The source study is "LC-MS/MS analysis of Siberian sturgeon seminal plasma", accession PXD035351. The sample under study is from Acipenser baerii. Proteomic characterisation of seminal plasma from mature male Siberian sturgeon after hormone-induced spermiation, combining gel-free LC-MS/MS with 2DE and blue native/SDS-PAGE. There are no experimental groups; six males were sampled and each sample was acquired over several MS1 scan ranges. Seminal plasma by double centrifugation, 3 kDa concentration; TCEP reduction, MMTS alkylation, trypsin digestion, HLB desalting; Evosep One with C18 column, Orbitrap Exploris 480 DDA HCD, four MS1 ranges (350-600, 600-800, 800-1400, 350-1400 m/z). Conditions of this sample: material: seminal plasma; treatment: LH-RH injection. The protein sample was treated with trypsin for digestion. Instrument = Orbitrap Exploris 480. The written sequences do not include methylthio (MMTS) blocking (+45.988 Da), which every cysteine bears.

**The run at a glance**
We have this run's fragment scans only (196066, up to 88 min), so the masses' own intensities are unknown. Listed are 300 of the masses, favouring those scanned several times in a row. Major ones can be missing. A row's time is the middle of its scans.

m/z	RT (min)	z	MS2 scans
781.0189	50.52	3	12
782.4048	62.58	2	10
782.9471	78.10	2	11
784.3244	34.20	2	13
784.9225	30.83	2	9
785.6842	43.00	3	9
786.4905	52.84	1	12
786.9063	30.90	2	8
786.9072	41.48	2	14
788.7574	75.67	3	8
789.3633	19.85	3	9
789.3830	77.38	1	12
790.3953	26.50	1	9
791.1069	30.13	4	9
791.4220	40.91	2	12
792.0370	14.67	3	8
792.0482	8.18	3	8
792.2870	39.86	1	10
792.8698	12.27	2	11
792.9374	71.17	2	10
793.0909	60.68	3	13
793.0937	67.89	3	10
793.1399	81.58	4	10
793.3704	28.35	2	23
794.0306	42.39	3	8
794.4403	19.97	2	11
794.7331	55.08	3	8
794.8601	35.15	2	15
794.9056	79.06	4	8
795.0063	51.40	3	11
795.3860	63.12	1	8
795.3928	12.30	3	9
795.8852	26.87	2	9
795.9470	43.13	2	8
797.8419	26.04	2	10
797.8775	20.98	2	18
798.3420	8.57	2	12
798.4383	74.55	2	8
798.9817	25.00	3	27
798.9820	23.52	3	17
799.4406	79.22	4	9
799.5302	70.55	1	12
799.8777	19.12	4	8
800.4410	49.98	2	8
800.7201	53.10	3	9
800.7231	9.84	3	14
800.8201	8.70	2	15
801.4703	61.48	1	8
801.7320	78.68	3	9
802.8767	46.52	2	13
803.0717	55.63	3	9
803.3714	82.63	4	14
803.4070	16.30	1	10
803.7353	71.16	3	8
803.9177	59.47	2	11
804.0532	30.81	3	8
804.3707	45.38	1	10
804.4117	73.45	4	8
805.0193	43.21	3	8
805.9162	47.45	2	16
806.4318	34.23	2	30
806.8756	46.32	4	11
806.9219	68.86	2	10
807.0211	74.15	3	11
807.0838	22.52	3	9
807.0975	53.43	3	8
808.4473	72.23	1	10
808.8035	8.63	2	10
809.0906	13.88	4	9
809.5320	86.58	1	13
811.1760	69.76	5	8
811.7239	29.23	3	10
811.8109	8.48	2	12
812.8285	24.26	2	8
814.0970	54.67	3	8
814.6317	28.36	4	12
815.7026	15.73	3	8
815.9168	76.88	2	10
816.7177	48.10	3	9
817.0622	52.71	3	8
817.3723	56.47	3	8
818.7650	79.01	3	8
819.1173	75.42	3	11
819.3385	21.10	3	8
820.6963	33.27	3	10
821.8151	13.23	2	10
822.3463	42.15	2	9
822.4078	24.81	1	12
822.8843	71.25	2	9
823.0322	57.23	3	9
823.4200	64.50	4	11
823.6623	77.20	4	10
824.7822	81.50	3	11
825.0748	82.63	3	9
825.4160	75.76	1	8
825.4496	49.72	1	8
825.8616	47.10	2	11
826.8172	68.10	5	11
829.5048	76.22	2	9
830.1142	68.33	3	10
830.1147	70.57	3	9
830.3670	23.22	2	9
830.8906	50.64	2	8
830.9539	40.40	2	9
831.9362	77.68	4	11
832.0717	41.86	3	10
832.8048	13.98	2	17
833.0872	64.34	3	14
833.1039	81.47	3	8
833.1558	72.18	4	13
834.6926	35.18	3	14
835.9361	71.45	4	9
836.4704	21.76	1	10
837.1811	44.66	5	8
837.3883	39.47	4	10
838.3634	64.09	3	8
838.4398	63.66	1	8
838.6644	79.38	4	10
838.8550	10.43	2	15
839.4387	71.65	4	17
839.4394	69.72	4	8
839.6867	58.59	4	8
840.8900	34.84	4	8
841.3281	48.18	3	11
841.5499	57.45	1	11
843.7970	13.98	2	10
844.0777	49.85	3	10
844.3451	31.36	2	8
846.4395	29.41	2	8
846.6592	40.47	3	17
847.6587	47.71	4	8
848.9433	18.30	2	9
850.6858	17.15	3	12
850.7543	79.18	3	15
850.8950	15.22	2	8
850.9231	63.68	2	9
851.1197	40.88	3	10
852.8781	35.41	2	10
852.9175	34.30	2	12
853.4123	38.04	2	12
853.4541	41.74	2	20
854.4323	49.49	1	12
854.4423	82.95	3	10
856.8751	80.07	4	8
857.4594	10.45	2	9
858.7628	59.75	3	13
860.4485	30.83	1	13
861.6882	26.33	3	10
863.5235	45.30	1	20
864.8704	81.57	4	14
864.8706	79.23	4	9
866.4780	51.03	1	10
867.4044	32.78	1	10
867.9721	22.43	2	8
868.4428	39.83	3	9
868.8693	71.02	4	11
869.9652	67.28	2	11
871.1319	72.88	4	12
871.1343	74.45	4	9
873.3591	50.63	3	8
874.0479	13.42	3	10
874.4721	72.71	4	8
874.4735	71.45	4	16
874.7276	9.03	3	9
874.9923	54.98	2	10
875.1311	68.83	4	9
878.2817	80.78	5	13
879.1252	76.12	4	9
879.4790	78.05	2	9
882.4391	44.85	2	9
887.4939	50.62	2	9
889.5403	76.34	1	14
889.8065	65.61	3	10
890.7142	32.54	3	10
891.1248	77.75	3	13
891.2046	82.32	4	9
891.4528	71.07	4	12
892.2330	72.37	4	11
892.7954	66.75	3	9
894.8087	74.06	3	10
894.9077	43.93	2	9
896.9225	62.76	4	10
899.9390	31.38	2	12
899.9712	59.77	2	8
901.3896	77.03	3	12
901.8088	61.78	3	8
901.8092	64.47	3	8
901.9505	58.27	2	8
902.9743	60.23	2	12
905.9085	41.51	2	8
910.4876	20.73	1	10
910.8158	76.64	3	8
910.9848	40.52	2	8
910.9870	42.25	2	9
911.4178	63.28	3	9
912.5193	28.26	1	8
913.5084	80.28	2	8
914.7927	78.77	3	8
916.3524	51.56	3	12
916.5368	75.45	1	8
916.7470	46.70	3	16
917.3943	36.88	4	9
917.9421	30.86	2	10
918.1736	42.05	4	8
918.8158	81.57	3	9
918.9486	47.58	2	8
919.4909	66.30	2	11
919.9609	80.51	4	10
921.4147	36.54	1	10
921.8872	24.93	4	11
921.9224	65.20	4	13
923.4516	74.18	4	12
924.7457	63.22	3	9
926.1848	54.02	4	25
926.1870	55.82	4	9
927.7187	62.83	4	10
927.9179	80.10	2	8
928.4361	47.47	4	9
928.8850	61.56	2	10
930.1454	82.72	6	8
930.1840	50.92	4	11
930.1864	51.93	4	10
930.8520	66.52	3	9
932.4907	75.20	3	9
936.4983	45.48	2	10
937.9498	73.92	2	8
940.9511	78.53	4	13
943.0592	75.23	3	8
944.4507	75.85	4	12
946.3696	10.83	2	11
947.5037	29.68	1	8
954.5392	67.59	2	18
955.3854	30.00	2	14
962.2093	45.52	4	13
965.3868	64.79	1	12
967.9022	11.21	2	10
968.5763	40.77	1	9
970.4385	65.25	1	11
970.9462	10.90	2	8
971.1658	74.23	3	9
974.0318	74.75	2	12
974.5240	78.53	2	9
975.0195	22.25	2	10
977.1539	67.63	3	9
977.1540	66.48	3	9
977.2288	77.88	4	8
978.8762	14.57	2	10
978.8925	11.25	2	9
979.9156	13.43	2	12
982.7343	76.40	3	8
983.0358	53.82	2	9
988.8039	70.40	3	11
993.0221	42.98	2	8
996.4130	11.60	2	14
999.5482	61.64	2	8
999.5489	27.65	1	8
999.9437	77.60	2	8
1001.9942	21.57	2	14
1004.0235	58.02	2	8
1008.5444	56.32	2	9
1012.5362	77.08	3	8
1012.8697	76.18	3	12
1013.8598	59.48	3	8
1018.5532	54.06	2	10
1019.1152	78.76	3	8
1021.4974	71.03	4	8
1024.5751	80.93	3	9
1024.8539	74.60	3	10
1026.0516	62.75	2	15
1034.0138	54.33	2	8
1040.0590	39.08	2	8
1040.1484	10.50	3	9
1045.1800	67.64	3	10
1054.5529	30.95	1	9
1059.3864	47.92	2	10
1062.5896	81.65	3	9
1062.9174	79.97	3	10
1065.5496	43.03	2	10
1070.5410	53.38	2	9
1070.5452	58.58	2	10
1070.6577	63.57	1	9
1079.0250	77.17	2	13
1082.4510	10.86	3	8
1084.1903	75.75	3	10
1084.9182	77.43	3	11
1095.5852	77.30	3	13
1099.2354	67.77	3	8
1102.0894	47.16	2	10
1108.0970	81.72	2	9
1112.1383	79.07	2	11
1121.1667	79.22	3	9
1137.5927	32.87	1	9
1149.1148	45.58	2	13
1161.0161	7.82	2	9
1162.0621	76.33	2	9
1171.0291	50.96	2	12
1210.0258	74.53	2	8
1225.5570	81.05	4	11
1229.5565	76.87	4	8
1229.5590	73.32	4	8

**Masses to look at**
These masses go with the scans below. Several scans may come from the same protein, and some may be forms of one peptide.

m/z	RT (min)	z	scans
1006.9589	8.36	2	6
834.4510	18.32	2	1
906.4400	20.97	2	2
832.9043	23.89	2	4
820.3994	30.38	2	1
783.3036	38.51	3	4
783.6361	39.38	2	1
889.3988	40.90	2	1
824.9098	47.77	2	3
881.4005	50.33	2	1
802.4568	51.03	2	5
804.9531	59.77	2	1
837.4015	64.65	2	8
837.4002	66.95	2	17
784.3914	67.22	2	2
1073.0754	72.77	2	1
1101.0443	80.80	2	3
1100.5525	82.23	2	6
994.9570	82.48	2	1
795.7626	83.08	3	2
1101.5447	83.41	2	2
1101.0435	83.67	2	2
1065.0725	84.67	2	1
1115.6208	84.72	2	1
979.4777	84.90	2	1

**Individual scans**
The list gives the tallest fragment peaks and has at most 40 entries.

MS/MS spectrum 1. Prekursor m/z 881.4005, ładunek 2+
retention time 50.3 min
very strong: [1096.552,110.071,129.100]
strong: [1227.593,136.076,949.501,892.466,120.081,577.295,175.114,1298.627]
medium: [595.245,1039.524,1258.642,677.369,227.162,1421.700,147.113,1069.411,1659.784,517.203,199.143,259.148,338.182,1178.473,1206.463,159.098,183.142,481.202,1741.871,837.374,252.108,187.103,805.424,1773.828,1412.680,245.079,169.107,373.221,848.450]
Top candidate: EGYNAMGFSQGGQFLR [0.99]
From: Palmitoyl-protein thioesterase 1 (EOD39_19379, A0A444UYD8, Acipenser ruthenus)
Fragment matches: y6 677.369, y7 805.424, y8 892.466, y9 1039.524, y10 1096.552, y11 1227.593, y12 1298.627, y13 1412.680, b5-H2O 517.203, Imm-F 120.081, Imm-Y 136.076

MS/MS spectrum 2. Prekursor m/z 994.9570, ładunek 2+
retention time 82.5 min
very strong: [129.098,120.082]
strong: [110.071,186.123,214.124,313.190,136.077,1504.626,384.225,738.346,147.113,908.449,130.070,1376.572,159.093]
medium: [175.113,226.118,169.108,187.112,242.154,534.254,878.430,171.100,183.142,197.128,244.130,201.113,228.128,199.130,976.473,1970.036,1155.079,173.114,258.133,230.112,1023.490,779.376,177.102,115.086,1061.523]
Top candidate: NVVAVGAGFCDGLGFGDNTK picked at isotope +2 [0.90]
From: Glycerol-3-phosphate dehydrogenase [NAD(+)] (EOD39_16365, A0A444V6A7, Acipenser ruthenus)
Fragment matches: y1 147.113, y5 534.254, y7 738.346, y9 908.449, y10 1023.490, y13 1376.572, y15 1504.626, b3 313.190, b4 384.225, a2 186.123, Imm-F 120.082

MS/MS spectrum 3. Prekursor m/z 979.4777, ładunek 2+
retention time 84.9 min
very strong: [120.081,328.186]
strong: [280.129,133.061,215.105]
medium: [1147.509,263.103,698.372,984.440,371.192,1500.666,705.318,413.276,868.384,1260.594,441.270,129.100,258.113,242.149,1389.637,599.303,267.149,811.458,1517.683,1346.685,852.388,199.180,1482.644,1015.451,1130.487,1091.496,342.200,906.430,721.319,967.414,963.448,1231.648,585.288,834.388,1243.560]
Top candidate: VDLIQELYKEDQGFFN [0.99]
From: Fetuin-B-like (FETUB, A0AAD8DF72, Acipenser oxyrinchus)
Fragment matches: y1 133.061, y2 280.129, y8 984.440, y9 1147.509, y10 1260.594, y11 1389.637, y12 1517.683, b2 215.105, b3 328.186, b4 441.270, b6 698.372, b7 811.458, b10 1231.648, b11 1346.685, y2-NH3 263.103, y8-NH3 967.414, y9-NH3 1130.487, y10-NH3 1243.560, y12-NH3 1500.666, a4 413.276, internal IQ 242.149, internal DLI 342.200, internal IQE 371.192, Imm-F 120.081

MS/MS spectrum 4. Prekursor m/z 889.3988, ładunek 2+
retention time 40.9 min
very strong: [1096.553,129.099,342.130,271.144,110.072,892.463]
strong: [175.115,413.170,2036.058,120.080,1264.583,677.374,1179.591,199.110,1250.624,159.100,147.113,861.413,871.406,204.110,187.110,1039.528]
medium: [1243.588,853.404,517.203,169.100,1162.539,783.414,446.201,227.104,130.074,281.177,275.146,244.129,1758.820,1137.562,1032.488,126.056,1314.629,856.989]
Relative to scan 1, the neutral mass is about 16.00 Da heavier. Shared peaks include scan 1's y6, y8, y9 and y10. Moved by the same mass: scan 1's y11 to 1243.588, y12 to 1314.629.
Top candidate: EGYNAM[+15.9949]GFSQGGQFLR [0.90]
From: Palmitoyl-protein thioesterase 1 (EOD39_19379, A0A444UYD8, Acipenser ruthenus)
Fragment matches: y6 677.374, y8 892.463, y9 1039.528, y10 1096.553, y11 1243.588, y12 1314.629, y11-CH4SO 1179.591, y12-CH4SO 1250.624, b5-H2O 517.203, Imm-F 120.080

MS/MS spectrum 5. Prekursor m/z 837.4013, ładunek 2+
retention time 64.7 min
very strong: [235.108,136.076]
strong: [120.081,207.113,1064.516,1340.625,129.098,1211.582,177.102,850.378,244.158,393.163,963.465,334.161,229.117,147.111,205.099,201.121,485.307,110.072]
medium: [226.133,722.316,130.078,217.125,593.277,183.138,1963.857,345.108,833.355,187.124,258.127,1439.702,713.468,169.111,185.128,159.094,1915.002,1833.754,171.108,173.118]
Top candidate: YAVEFTIQETVCPK [0.99]
From: a variant or close relative of Fetuin-B-like (FETUB, A0AAD8DF72, Acipenser oxyrinchus)
Fragment matches: y1 147.111, y3 393.163, y5 593.277, y6 722.316, y7 850.378, y8 963.465, y9 1064.516, y10 1211.582, y11 1340.625, y12 1439.702, b2 235.108, y7-NH3 833.355, a2 207.113, internal VE 229.117, Imm-F 120.081, Imm-Y 136.076

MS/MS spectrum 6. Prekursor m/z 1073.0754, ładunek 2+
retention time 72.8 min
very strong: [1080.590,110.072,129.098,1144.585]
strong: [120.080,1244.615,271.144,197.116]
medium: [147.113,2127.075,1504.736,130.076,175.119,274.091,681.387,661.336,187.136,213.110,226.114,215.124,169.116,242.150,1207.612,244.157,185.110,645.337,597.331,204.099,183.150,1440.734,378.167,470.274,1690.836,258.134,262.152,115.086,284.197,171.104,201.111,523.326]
Top candidate: LGIAVSVLM[+15.9949]GANIANEVAEEK picked at isotope +1 [0.80]
From: Glycerol-3-phosphate dehydrogenase [NAD(+)] (EOD39_16365, A0A444V6A7, Acipenser ruthenus), if the peptide is right
Fragment matches: y1 147.113, y12 1244.615, y14 1504.736, y16 1690.836, b3 284.197, y14-CH4SO 1440.734, b6-H2O 523.326

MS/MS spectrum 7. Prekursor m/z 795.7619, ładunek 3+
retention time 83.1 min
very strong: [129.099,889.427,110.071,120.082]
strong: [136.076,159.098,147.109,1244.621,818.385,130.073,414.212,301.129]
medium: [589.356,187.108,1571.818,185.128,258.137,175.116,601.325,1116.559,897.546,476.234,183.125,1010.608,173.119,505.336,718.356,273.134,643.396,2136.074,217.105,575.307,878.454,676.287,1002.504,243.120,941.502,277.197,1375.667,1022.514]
Top candidate: EKLGIAVSVLMGANIANEVAEEK [0.90]
From: Glycerol-3-phosphate dehydrogenase [NAD(+)] (EOD39_16365, A0A444V6A7, Acipenser ruthenus)
Fragment matches: y4 476.234, y5 575.307, y7 818.385, y8 889.427, y9 1002.504, y10 1116.559, y12 1244.621, y13 1375.667, b9 897.546, b10 1010.608, y17-H2O 2+ 878.454

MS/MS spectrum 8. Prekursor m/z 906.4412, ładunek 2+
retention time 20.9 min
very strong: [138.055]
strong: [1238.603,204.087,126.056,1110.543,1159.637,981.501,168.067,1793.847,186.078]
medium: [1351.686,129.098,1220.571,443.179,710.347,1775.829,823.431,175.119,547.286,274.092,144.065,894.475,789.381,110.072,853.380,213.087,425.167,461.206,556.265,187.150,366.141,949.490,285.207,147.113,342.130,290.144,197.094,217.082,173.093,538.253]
Top candidate: ETETLQESALYKEDR [0.99]
From: Palmitoyl-protein thioesterase 1 (EOD39_19379, A0A444UYD8, Acipenser ruthenus)
Fragment matches: y1 175.119, y2 290.144, y4 547.286, y5 710.347, y6 823.431, y7 894.475, y8 981.501, y9 1110.543, y10 1238.603, y11 1351.686, b2-H2O 213.087, b3-H2O 342.130, b4-H2O 443.179, b5-H2O 556.265

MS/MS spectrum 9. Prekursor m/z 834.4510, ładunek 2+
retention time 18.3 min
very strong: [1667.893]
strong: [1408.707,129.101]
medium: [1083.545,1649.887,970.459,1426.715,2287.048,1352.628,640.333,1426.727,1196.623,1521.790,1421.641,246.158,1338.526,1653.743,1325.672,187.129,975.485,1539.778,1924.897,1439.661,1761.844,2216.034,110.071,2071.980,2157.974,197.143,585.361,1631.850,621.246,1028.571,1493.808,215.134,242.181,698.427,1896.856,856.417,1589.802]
Top candidate: KLTEIINTDHE[+14.0157]NVK [0.65]; else KLTEIINTDHENVK[+14.0157] [0.10]
The site of the modification is ambiguous.
From: Glycerol-3-phosphate dehydrogenase [NAD(+)] (EOD39_16365, A0A444V6A7, Acipenser ruthenus), if the peptide is right
Fragment matches (first sequence): y5 640.333, y7 856.417, y8 970.459, y9 1083.545, y10 1196.623, y11 1325.672, y12 1426.715, b5 585.361, b9 1028.571, b13 1521.790, y1-H2O 129.101, y12-H2O 1408.707, prec 1667.893, Imm-H 110.071

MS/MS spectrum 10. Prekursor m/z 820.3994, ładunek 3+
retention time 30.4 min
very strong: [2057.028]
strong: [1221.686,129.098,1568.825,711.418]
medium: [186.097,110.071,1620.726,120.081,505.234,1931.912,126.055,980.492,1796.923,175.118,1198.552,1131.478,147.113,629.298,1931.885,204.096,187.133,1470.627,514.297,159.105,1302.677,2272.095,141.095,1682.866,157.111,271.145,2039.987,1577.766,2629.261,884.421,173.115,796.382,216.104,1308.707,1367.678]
Top candidate: GQTN[+0.9840]PYNNPYSPGPMKPTQLPR picked at isotope +1 [0.65]; else GQ[+0.9840]TNPYNNPYSPGPMKPTQLPR picked at isotope +1 [0.25]
From: Mucin-13 (AOXY_G14444, A0AAD8D9S8, Acipenser oxyrinchus)
Fragment matches (first sequence): y1 175.118, y6 711.418, y11 1221.686, y12 1308.707, y14 1568.825, y15 1682.866, y16 1796.923, y17 2+ 980.492, y18 2057.028, y18-NH3 2039.987, b14-H2O 1470.627

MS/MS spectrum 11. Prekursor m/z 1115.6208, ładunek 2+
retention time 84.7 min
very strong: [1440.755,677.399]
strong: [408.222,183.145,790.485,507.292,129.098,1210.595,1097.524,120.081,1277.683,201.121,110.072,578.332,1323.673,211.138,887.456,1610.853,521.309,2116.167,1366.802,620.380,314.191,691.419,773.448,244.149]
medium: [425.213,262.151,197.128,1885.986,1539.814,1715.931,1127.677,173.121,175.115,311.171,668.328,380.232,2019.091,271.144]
Top candidate: LPPNVVAVPDVVDAAKDADILV [0.60]
From: Glycerol-3-phosphate dehydrogenase [NAD(+)] (EOD39_16365, A0A444V6A7, Acipenser ruthenus), if the peptide is right
Fragment matches: y7 773.448, y14 1440.755, y15 1539.814, y16 1610.853, b5 521.309, b6 620.380, b7 691.419, b8 790.485, internal PNV 311.171, internal PPNV 408.222, internal PPNVV 507.292, internal PPNVVA 578.332

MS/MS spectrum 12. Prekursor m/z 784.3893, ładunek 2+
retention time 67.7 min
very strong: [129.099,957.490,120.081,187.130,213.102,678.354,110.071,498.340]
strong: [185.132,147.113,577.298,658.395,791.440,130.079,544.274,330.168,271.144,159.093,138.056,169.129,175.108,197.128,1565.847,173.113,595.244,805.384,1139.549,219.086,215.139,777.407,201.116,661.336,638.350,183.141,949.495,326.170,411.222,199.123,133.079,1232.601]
Top candidate: TIDVLETSCNVLSK [0.70]
From: Fetuin-B-like (FETUB, A0AAD8DF72, Acipenser oxyrinchus), if the peptide is right
Fragment matches: y1 147.113, y10 1139.549, b2 215.139, b3 330.168, b2-H2O 197.128, b4-H2O 411.222

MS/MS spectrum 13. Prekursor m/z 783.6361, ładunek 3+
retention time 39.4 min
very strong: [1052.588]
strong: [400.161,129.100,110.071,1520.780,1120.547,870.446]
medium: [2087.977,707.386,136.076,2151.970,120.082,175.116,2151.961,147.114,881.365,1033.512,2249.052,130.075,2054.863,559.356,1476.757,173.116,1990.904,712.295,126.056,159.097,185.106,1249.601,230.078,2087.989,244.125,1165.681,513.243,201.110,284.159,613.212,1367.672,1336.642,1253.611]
Top candidate: DTHSGDVSQCELM[+15.9949]TCEFAHK picked at isotope +3 [0.65]; else DTHSGDVSQ[+0.9840]CELM[+15.9949]TCEFAHK picked at isotope +2 [0.10]
Either deamidation, or the instrument picked a heavier isotope.
From: Fetuin-B-like (FETUB, A0AAD8DF72, Acipenser oxyrinchus), if the peptide is right
Fragment matches (first sequence): y1 147.114, y7 881.365, b6 613.212, b7 712.295, b8 2+ 400.161, Imm-H 110.071, Imm-F 120.082

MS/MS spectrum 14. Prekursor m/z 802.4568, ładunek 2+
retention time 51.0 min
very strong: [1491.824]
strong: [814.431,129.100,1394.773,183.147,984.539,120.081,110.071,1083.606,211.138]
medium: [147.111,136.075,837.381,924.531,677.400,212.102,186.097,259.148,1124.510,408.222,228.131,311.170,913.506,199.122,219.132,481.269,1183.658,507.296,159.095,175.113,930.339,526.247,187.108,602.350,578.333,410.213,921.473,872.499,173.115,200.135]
Top candidate: LPPNVVAVPDVVDAAK [0.90]
From: Glycerol-3-phosphate dehydrogenase [NAD(+)] (EOD39_16365, A0A444V6A7, Acipenser ruthenus)
Fragment matches: y1 147.111, y6 602.350, y8 814.431, y9 913.506, y10 984.539, y11 1083.606, a2 183.147, internal PNV 311.170, internal PPNV 408.222, internal PPNVV 507.296, internal PPNVVA 578.333

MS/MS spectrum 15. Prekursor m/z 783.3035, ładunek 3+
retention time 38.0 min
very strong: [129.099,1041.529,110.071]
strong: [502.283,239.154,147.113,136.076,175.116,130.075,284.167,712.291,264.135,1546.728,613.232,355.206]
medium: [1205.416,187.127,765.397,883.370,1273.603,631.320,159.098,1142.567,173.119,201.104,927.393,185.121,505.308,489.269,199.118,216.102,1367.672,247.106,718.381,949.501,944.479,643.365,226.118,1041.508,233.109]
Top candidate: DTHSGDVSQCELM[+15.9949]TCEFAHK picked at isotope +2 [0.90]
From: Fetuin-B-like (FETUB, A0AAD8DF72, Acipenser oxyrinchus)
Fragment matches: y1 147.113, y2 284.167, y3 355.206, y4 502.283, y5 631.320, b6 613.232, b7 712.291, b9 927.393, b11 1205.416, Imm-H 110.071

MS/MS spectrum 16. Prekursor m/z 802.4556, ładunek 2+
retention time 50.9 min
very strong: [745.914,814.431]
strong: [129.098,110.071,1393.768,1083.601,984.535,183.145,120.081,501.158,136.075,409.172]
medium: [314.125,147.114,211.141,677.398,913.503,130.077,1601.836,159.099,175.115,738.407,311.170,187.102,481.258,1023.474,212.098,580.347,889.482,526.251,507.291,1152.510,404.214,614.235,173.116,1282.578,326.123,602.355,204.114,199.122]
Same precursor as scan 14 and at about the same time. Recurring here: that scan's y1, y6, y8, y9, y10 and y11.
Top candidate: LPPNVVAVPDVVDAAK [0.99]
From: Glycerol-3-phosphate dehydrogenase [NAD(+)] (EOD39_16365, A0A444V6A7, Acipenser ruthenus)
Fragment matches: y1 147.114, y4 404.214, y6 602.355, y8 814.431, y9 913.503, y10 984.535, y11 1083.601, y14 1393.768, y15 2+ 745.914, b2 211.141, internal PNV 311.170, internal PPNVV 507.291, internal PDVVD 526.251, internal PNVVAV 580.347

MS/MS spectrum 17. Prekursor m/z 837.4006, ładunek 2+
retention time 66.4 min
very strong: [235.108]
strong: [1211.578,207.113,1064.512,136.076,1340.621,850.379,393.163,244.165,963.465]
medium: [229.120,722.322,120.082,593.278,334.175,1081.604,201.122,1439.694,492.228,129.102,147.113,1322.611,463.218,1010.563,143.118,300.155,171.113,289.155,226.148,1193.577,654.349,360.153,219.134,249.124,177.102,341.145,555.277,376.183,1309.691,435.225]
The same precursor as scan 5, but 2 min later. Shared peaks include that scan's y5, y6, y7, y8, y9, y10, y11 and y12.
Top candidate: YAVEFTIQETVCPK [0.99]
From: a variant or close relative of Fetuin-B-like (FETUB, A0AAD8DF72, Acipenser oxyrinchus)
Fragment matches: y1 147.113, y2 244.165, y3 393.163, y4 492.228, y5 593.278, y6 722.322, y7 850.379, y8 963.465, y9 1064.512, y10 1211.578, y11 1340.621, y12 1439.694, b2 235.108, b3 334.175, b4 463.218, y1-H2O 129.102, y10-H2O 1193.577, y11-H2O 1322.611, a2 207.113, a4 435.225, internal AV-CO 143.118, internal AV 171.113, internal TV 201.122, internal VE 229.120, internal FT 249.124, internal AVE 300.155, internal VEF 376.183, Imm-F 120.082, Imm-Y 136.076

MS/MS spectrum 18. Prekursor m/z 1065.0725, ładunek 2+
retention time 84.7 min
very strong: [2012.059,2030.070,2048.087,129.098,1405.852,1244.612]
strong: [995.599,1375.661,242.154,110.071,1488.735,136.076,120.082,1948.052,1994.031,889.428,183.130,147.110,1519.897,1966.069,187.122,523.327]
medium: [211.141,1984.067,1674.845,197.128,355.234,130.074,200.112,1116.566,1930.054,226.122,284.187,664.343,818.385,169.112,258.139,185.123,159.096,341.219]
Top candidate: LGIAVSVLMGANIANEVAEEK picked at isotope +1 [0.90]
From: Glycerol-3-phosphate dehydrogenase [NAD(+)] (EOD39_16365, A0A444V6A7, Acipenser ruthenus)
Fragment matches: y1 147.110, y7 818.385, y8 889.428, y10 1116.566, y12 1244.612, y13 1375.661, y14 1488.735, y16 1674.845, b4 355.234, b6-H2O 523.327, internal GIAV 341.219

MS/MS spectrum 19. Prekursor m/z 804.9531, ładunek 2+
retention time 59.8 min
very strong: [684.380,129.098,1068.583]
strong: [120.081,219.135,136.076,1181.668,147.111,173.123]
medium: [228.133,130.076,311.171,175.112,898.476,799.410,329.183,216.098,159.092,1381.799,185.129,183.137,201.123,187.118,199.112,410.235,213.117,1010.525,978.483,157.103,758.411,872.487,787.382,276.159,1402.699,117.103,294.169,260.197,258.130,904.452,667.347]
Top candidate: VQTVLGLVDPNQLGR [0.99]
From: N-acetyltaurine hydrolase (EOD39_11052, A0A444UQ10, Acipenser ruthenus)
Fragment matches: y6 684.380, y7 799.410, y8 898.476, y10 1068.583, y11 1181.668, b2 228.133, b3 329.183, b3-H2O 311.171

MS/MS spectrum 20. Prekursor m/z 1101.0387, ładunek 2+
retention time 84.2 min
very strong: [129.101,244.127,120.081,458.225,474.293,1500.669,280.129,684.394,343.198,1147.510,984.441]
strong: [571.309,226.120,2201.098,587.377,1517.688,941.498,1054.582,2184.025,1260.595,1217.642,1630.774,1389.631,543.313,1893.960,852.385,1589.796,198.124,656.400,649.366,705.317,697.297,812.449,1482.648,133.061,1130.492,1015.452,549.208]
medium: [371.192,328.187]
Against scan 3, the neutral mass is about 243.12 Da heavier. The peaks in common include scan 3's y1, y2, y8, y9, y10, y11 and y12. Moved by the same mass: that scan's b2 to 458.225 (b4 here), b3 to 571.309 (b5 here), b4 to 684.394 (b6 here), b6 to 941.498 (b8 here), b7 to 1054.582 (b9 here).
Top candidate: N[+0.9840]KVDLIQELYKEDQGFFN [0.98]
From: Fetuin-B-like (FETUB, A0AAD8DF72, Acipenser oxyrinchus)
Fragment matches: y1 133.061, y2 280.129, y8 984.441, y9 1147.510, y10 1260.595, y11 1389.631, y12 1517.688, y13 1630.774, b2 244.127, b3 343.198, b4 458.225, b5 571.309, b6 684.394, b7 812.449, b8 941.498, b9 1054.582, b10 1217.642, b13 1589.796, y12-NH3 1500.669, b2-H2O 226.120, a5 543.313, a6 656.400, internal VDL 328.187, internal IQE 371.192, Imm-F 120.081

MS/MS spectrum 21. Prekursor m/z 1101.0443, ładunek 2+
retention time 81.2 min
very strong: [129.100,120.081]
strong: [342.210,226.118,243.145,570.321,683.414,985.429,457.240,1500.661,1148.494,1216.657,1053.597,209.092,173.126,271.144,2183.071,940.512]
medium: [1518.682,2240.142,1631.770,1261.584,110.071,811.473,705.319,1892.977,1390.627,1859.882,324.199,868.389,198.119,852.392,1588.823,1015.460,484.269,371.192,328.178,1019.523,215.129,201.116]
Top candidate: NKVDLIQELYKEDQGFFN[+0.9840] [0.90]; else NKVDLIQELYKEDQ[+0.9840]GFFN [0.05]
The site of the modification is ambiguous.
From: Fetuin-B-like (FETUB, A0AAD8DF72, Acipenser oxyrinchus)
Fragment matches (first sequence): y8 985.429, y9 1148.494, y10 1261.584, y11 1390.627, y12 1518.682, y13 1631.770, y15 1859.882, b2 243.145, b3 342.210, b4 457.240, b5 570.321, b6 683.414, b7 811.473, b8 940.512, b9 1053.597, b10 1216.657, b13 1588.823, y12-H2O 1500.661, b2-NH3 226.118, b3-H2O 324.199, internal IQE 371.192, Imm-F 120.081

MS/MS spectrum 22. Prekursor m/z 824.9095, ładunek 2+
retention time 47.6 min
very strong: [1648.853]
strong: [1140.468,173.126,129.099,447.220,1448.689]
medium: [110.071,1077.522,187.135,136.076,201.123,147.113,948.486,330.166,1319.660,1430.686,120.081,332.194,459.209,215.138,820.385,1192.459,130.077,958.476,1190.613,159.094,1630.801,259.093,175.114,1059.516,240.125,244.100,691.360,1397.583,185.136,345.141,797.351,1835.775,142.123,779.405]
Top candidate: SIEELEKEMLN[+0.9840]GQK [0.98]
From: Glycerol-3-phosphate dehydrogenase [NAD(+)] (EOD39_16365, A0A444V6A7, Acipenser ruthenus)
Fragment matches: y1 147.113, y3 332.194, y4 447.220, y7 820.385, y8 948.486, y9 1077.522, y10 1190.613, y11 1319.660, y12 1448.689, b2 201.123, b3 330.166, b4 459.209, b8 958.476, y9-H2O 1059.516, y12-H2O 1430.686, a2 173.126, internal EE 259.093

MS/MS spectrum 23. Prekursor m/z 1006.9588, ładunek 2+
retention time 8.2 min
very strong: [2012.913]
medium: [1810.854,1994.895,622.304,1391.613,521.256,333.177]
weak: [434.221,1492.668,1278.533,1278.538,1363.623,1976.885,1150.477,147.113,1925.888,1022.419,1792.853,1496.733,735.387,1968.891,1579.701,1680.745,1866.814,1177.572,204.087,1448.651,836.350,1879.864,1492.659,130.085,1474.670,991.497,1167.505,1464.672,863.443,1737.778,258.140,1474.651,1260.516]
Top candidate: SN[+0.9840]GQEYRGEQQITSTGEK [0.98]
From: Phosphoinositide-3-kinase-interacting protein 1-like isoform X1 (pik3ip1, A0AAD8D082, Acipenser oxyrinchus)
Fragment matches: y1 147.113, y3 333.177, y4 434.221, y5 521.256, y6 622.304, y7 735.387, y8 863.443, y9 991.497, y11 1177.572, y13 1496.733, y16 1810.854, y17 1925.888, b7 836.350, b9 1022.419, b10 1150.477, b11 1278.533, b12 1391.613, b13 1492.668, b14 1579.701, b15 1680.745, b16 1737.778, b17 1866.814, y1-NH3 130.085, y16-H2O 1792.853, b11-H2O 1260.516, b13-H2O 1474.651, a12 1363.623, a13 1464.672, prec 2012.913

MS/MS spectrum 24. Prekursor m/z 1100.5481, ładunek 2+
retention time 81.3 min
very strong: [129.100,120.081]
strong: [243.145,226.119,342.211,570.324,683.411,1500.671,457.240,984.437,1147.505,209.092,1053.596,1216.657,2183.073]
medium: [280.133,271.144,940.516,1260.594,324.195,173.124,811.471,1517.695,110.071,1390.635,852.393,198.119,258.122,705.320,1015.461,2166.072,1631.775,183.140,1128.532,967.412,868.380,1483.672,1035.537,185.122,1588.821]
Against scan 20, the neutral mass is about 0.98 Da lighter. Shared peaks include scan 20's y2, y8, y9, y10 and y12. Moved by the same mass: scan 20's b2 to 243.145, b3 to 342.211, b4 to 457.240, b5 to 570.324, b6 to 683.411.
Top candidate: NKVDLIQELYKEDQGFFN [0.99]
From: Fetuin-B-like (FETUB, A0AAD8DF72, Acipenser oxyrinchus)
Fragment matches: y2 280.133, y8 984.437, y9 1147.505, y10 1260.594, y12 1517.695, b2 243.145, b3 342.211, b4 457.240, b5 570.324, b6 683.411, b7 811.471, b8 940.516, b9 1053.596, b10 1216.657, b13 1588.821, y8-NH3 967.412, y12-NH3 1500.671, b2-NH3 226.119, Imm-F 120.081

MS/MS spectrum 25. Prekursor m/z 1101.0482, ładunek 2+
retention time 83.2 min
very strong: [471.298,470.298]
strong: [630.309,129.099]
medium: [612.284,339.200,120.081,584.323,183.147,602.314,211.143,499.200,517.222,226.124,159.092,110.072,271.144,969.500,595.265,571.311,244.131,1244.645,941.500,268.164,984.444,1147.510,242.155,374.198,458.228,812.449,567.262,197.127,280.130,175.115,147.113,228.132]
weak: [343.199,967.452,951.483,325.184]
Same precursor as scan 20. Recurring here: that scan's b3, b4, b5, b7, b8, y2, y8 and y9.
Top candidate: N[+0.9840]KVDLIQELYKEDQGFFN [0.98]
From: Fetuin-B-like (FETUB, A0AAD8DF72, Acipenser oxyrinchus)
Fragment matches: y2 280.130, y5 612.284, y8 984.444, y9 1147.510, b2 244.131, b3 343.199, b4 458.228, b5 571.311, b7 812.449, b8 941.500, b3-H2O 325.184, Imm-F 120.081

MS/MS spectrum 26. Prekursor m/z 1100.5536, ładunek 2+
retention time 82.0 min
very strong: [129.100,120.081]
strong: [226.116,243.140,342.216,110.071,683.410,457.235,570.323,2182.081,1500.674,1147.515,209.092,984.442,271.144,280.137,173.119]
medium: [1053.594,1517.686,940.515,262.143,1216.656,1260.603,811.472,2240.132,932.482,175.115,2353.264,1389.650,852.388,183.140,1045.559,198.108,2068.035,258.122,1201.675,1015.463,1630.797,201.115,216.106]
Same precursor as scan 24. The peaks in common include scan 24's b7, b8, b9, b10, y8, y9, y10 and y12.
Top candidate: NKVDLIQELYKEDQGFFN [0.98]
From: Fetuin-B-like (FETUB, A0AAD8DF72, Acipenser oxyrinchus)
Fragment matches: y8 984.442, y9 1147.515, y10 1260.603, y11 1389.650, y12 1517.686, y13 1630.797, b3 342.216, b4 457.235, b5 570.323, b6 683.410, b7 811.472, b8 940.515, b9 1053.594, b10 1216.656, b17 2068.035, y12-NH3 1500.674, b2-NH3 226.116, Imm-F 120.081

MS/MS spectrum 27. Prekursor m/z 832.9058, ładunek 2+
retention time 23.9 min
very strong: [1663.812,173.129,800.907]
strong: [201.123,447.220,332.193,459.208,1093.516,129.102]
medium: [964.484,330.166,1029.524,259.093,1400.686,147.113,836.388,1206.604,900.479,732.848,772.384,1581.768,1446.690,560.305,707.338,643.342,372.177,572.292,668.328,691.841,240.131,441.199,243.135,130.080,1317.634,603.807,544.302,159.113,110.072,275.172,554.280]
Compared with scan 22, this peptide measures about 15.99 Da heavier. Shared peaks include scan 22's b2, b3, b4, y1, y3 and y4. Shifted by that mass: scan 22's y7 to 836.388, y8 to 964.484, y9 to 1093.516, y10 to 1206.604.
Top candidate: SIEELEKEM[+15.9949]LN[+0.9840]GQK [0.99]
From: Glycerol-3-phosphate dehydrogenase [NAD(+)] (EOD39_16365, A0A444V6A7, Acipenser ruthenus)
Fragment matches: y1 147.113, y2 275.172, y3 332.193, y4 447.220, y5 560.305, y6 707.338, y7 836.388, y8 964.484, y9 1093.516, y10 1206.604, y10 2+ 603.807, y11 2+ 668.328, y12 2+ 732.848, b2 201.123, b3 330.166, b4 459.208, b5 572.292, y1-H2O 129.102, y6-CH4SO 643.342, y7-CH4SO 772.384, y8-CH4SO 900.479, y9-CH4SO 1029.524, y11-H2O 1317.634, y12-CH4SO 1400.686, y12-H2O 1446.690, b4-H2O 441.199, b5-H2O 554.280, a2 173.129, a5 544.302, prec-CH4SO 2+ 800.907, internal IE 243.135, internal EE 259.093, internal IEE 372.177

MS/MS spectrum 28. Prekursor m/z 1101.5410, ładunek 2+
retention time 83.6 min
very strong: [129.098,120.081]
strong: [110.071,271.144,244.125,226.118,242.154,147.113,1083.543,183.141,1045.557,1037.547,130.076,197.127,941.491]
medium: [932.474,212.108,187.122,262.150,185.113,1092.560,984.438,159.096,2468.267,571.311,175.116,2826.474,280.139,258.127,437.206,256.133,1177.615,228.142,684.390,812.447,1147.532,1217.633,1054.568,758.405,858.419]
Top candidate: N[+0.9840]KVDLIQELYKEDQGFFN picked at isotope +1 [0.85]
From: Fetuin-B-like (FETUB, A0AAD8DF72, Acipenser oxyrinchus)
Fragment matches: y8 984.438, b2 244.125, b5 571.311, b6 684.390, b7 812.447, b8 941.491, b9 1054.568, b10 1217.633, b2-H2O 226.118, b9-NH3 1037.547, Imm-F 120.081

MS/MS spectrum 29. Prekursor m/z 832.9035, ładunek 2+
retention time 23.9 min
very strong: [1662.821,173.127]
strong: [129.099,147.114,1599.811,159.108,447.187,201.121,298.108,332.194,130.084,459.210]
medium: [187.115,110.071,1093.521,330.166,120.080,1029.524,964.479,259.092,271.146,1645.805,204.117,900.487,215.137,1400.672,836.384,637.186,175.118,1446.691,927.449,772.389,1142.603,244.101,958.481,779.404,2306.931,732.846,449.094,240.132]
The same precursor as scan 27 and at about the same time. The peaks in common include scan 27's b3, b4, y1, y3, y7, y8, y9 and y12 2+.
Top candidate: SIEELEKEM[+15.9949]LN[+0.9840]GQK [0.95]
From: Glycerol-3-phosphate dehydrogenase [NAD(+)] (EOD39_16365, A0A444V6A7, Acipenser ruthenus)
Fragment matches: y1 147.114, y3 332.194, y7 836.384, y8 964.479, y9 1093.521, y12 2+ 732.846, b2 201.121, b3 330.166, b4 459.210, b8 958.481, y1-NH3 130.084, y7-CH4SO 772.389, y8-CH4SO 900.487, y9-CH4SO 1029.524, y10-CH4SO 1142.603, y12-H2O 1446.691, a2 173.127

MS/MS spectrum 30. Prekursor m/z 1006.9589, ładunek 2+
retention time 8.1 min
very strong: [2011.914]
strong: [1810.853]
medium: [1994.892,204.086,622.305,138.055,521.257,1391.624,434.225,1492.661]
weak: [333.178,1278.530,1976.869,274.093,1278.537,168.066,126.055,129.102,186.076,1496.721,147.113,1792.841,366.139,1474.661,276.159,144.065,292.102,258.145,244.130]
The same precursor as scan 23 and at about the same time. Shared peaks include scan 23's b13, y1, y3, y4, y5, y6, y13 and y16.
Top candidate: SN[+0.9840]GQEYRGEQQITSTGEK [0.95]
From: Phosphoinositide-3-kinase-interacting protein 1-like isoform X1 (pik3ip1, A0AAD8D082, Acipenser oxyrinchus)
Fragment matches: y1 147.113, y2 276.159, y3 333.178, y4 434.225, y5 521.257, y6 622.305, y13 1496.721, y16 1810.853, b11 1278.537, b12 1391.624, b13 1492.661, y1-H2O 129.102, y2-H2O 258.145, y16-H2O 1792.841, b13-H2O 1474.661

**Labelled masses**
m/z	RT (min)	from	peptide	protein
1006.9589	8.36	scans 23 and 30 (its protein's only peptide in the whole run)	SN[+0.9840]GQEYRGEQQITSTGEK	pik3ip1 (rests on one peptide)
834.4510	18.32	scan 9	KLTEIINTDHE[+14.0157]NVK (uncertain)	Glycerol-3-phosphate dehydrogenase [NAD(+)] (A0A444V6A7), if the peptide is right
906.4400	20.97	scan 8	ETETLQESALYKEDR	Palmitoyl-protein thioesterase 1 (A0A444UYD8)
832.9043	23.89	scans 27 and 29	SIEELEKEM[+15.9949]LN[+0.9840]GQK	Glycerol-3-phosphate dehydrogenase [NAD(+)] (A0A444V6A7)
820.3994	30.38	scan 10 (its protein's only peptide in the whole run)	GQTN[+0.9840]PYNNPYSPGPMKPTQLPR picked at isotope +1 (uncertain)	Mucin-13 (A0AAD8D9S8) (rests on one peptide)
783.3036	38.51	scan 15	DTHSGDVSQCELM[+15.9949]TCEFAHK picked at isotope +2	FETUB
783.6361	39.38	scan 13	DTHSGDVSQCELM[+15.9949]TCEFAHK picked at isotope +3 (uncertain)	FETUB, if the peptide is right
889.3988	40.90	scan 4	EGYNAM[+15.9949]GFSQGGQFLR	Palmitoyl-protein thioesterase 1 (A0A444UYD8)
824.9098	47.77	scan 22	SIEELEKEMLN[+0.9840]GQK	Glycerol-3-phosphate dehydrogenase [NAD(+)] (A0A444V6A7)
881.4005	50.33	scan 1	EGYNAMGFSQGGQFLR	Palmitoyl-protein thioesterase 1 (A0A444UYD8)
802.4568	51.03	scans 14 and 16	LPPNVVAVPDVVDAAK	Glycerol-3-phosphate dehydrogenase [NAD(+)] (A0A444V6A7)
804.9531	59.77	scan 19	VQTVLGLVDPNQLGR	N-acetyltaurine hydrolase (A0A444UQ10)
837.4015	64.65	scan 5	YAVEFTIQETVCPK	a variant or close relative of FETUB
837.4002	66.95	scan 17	YAVEFTIQETVCPK	a variant or close relative of FETUB
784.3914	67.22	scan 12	TIDVLETSCNVLSK (uncertain)	FETUB, if the peptide is right
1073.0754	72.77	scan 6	LGIAVSVLM[+15.9949]GANIANEVAEEK picked at isotope +1 (uncertain)	Glycerol-3-phosphate dehydrogenase [NAD(+)] (A0A444V6A7), if the peptide is right
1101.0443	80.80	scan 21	NKVDLIQELYKEDQGFFN[+0.9840] (site uncertain)	FETUB
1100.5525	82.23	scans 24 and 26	NKVDLIQELYKEDQGFFN	FETUB
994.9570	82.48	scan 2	NVVAVGAGFCDGLGFGDNTK picked at isotope +2	Glycerol-3-phosphate dehydrogenase [NAD(+)] (A0A444V6A7)
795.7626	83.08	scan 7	EKLGIAVSVLMGANIANEVAEEK	Glycerol-3-phosphate dehydrogenase [NAD(+)] (A0A444V6A7)
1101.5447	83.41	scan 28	N[+0.9840]KVDLIQELYKEDQGFFN picked at isotope +1	FETUB
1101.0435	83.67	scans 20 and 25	N[+0.9840]KVDLIQELYKEDQGFFN	FETUB
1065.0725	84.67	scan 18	LGIAVSVLMGANIANEVAEEK picked at isotope +1	Glycerol-3-phosphate dehydrogenase [NAD(+)] (A0A444V6A7)
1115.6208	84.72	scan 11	LPPNVVAVPDVVDAAKDADILV (uncertain)	Glycerol-3-phosphate dehydrogenase [NAD(+)] (A0A444V6A7), if the peptide is right
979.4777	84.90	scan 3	VDLIQELYKEDQGFFN	FETUB

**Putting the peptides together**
- Scans 1, 4 and 8: 2 peptides of Palmitoyl-protein thioesterase 1 (EOD39_19379, A0A444UYD8, Acipenser ruthenus). These scans cover residues 142-157 and 280-294 of its 332 residues.
- Scans 2, 7, 14, 16, 18, 22, 27 and 29: 5 peptides of Glycerol-3-phosphate dehydrogenase [NAD(+)] (EOD39_16365, A0A444V6A7, Acipenser ruthenus). These scans cover residues 66-81, 135-157, 202-221 and 281-294 of its 347 residues. Scans 6, 9 and 11 may belong here too.
- Scans 3, 5, 15, 17, 20, 21, 24, 25, 26 and 28: 4 peptides of Fetuin-B-like (FETUB, A0AAD8DF72, Acipenser oxyrinchus) or of its close relatives. Scans 12 and 13 may belong here too.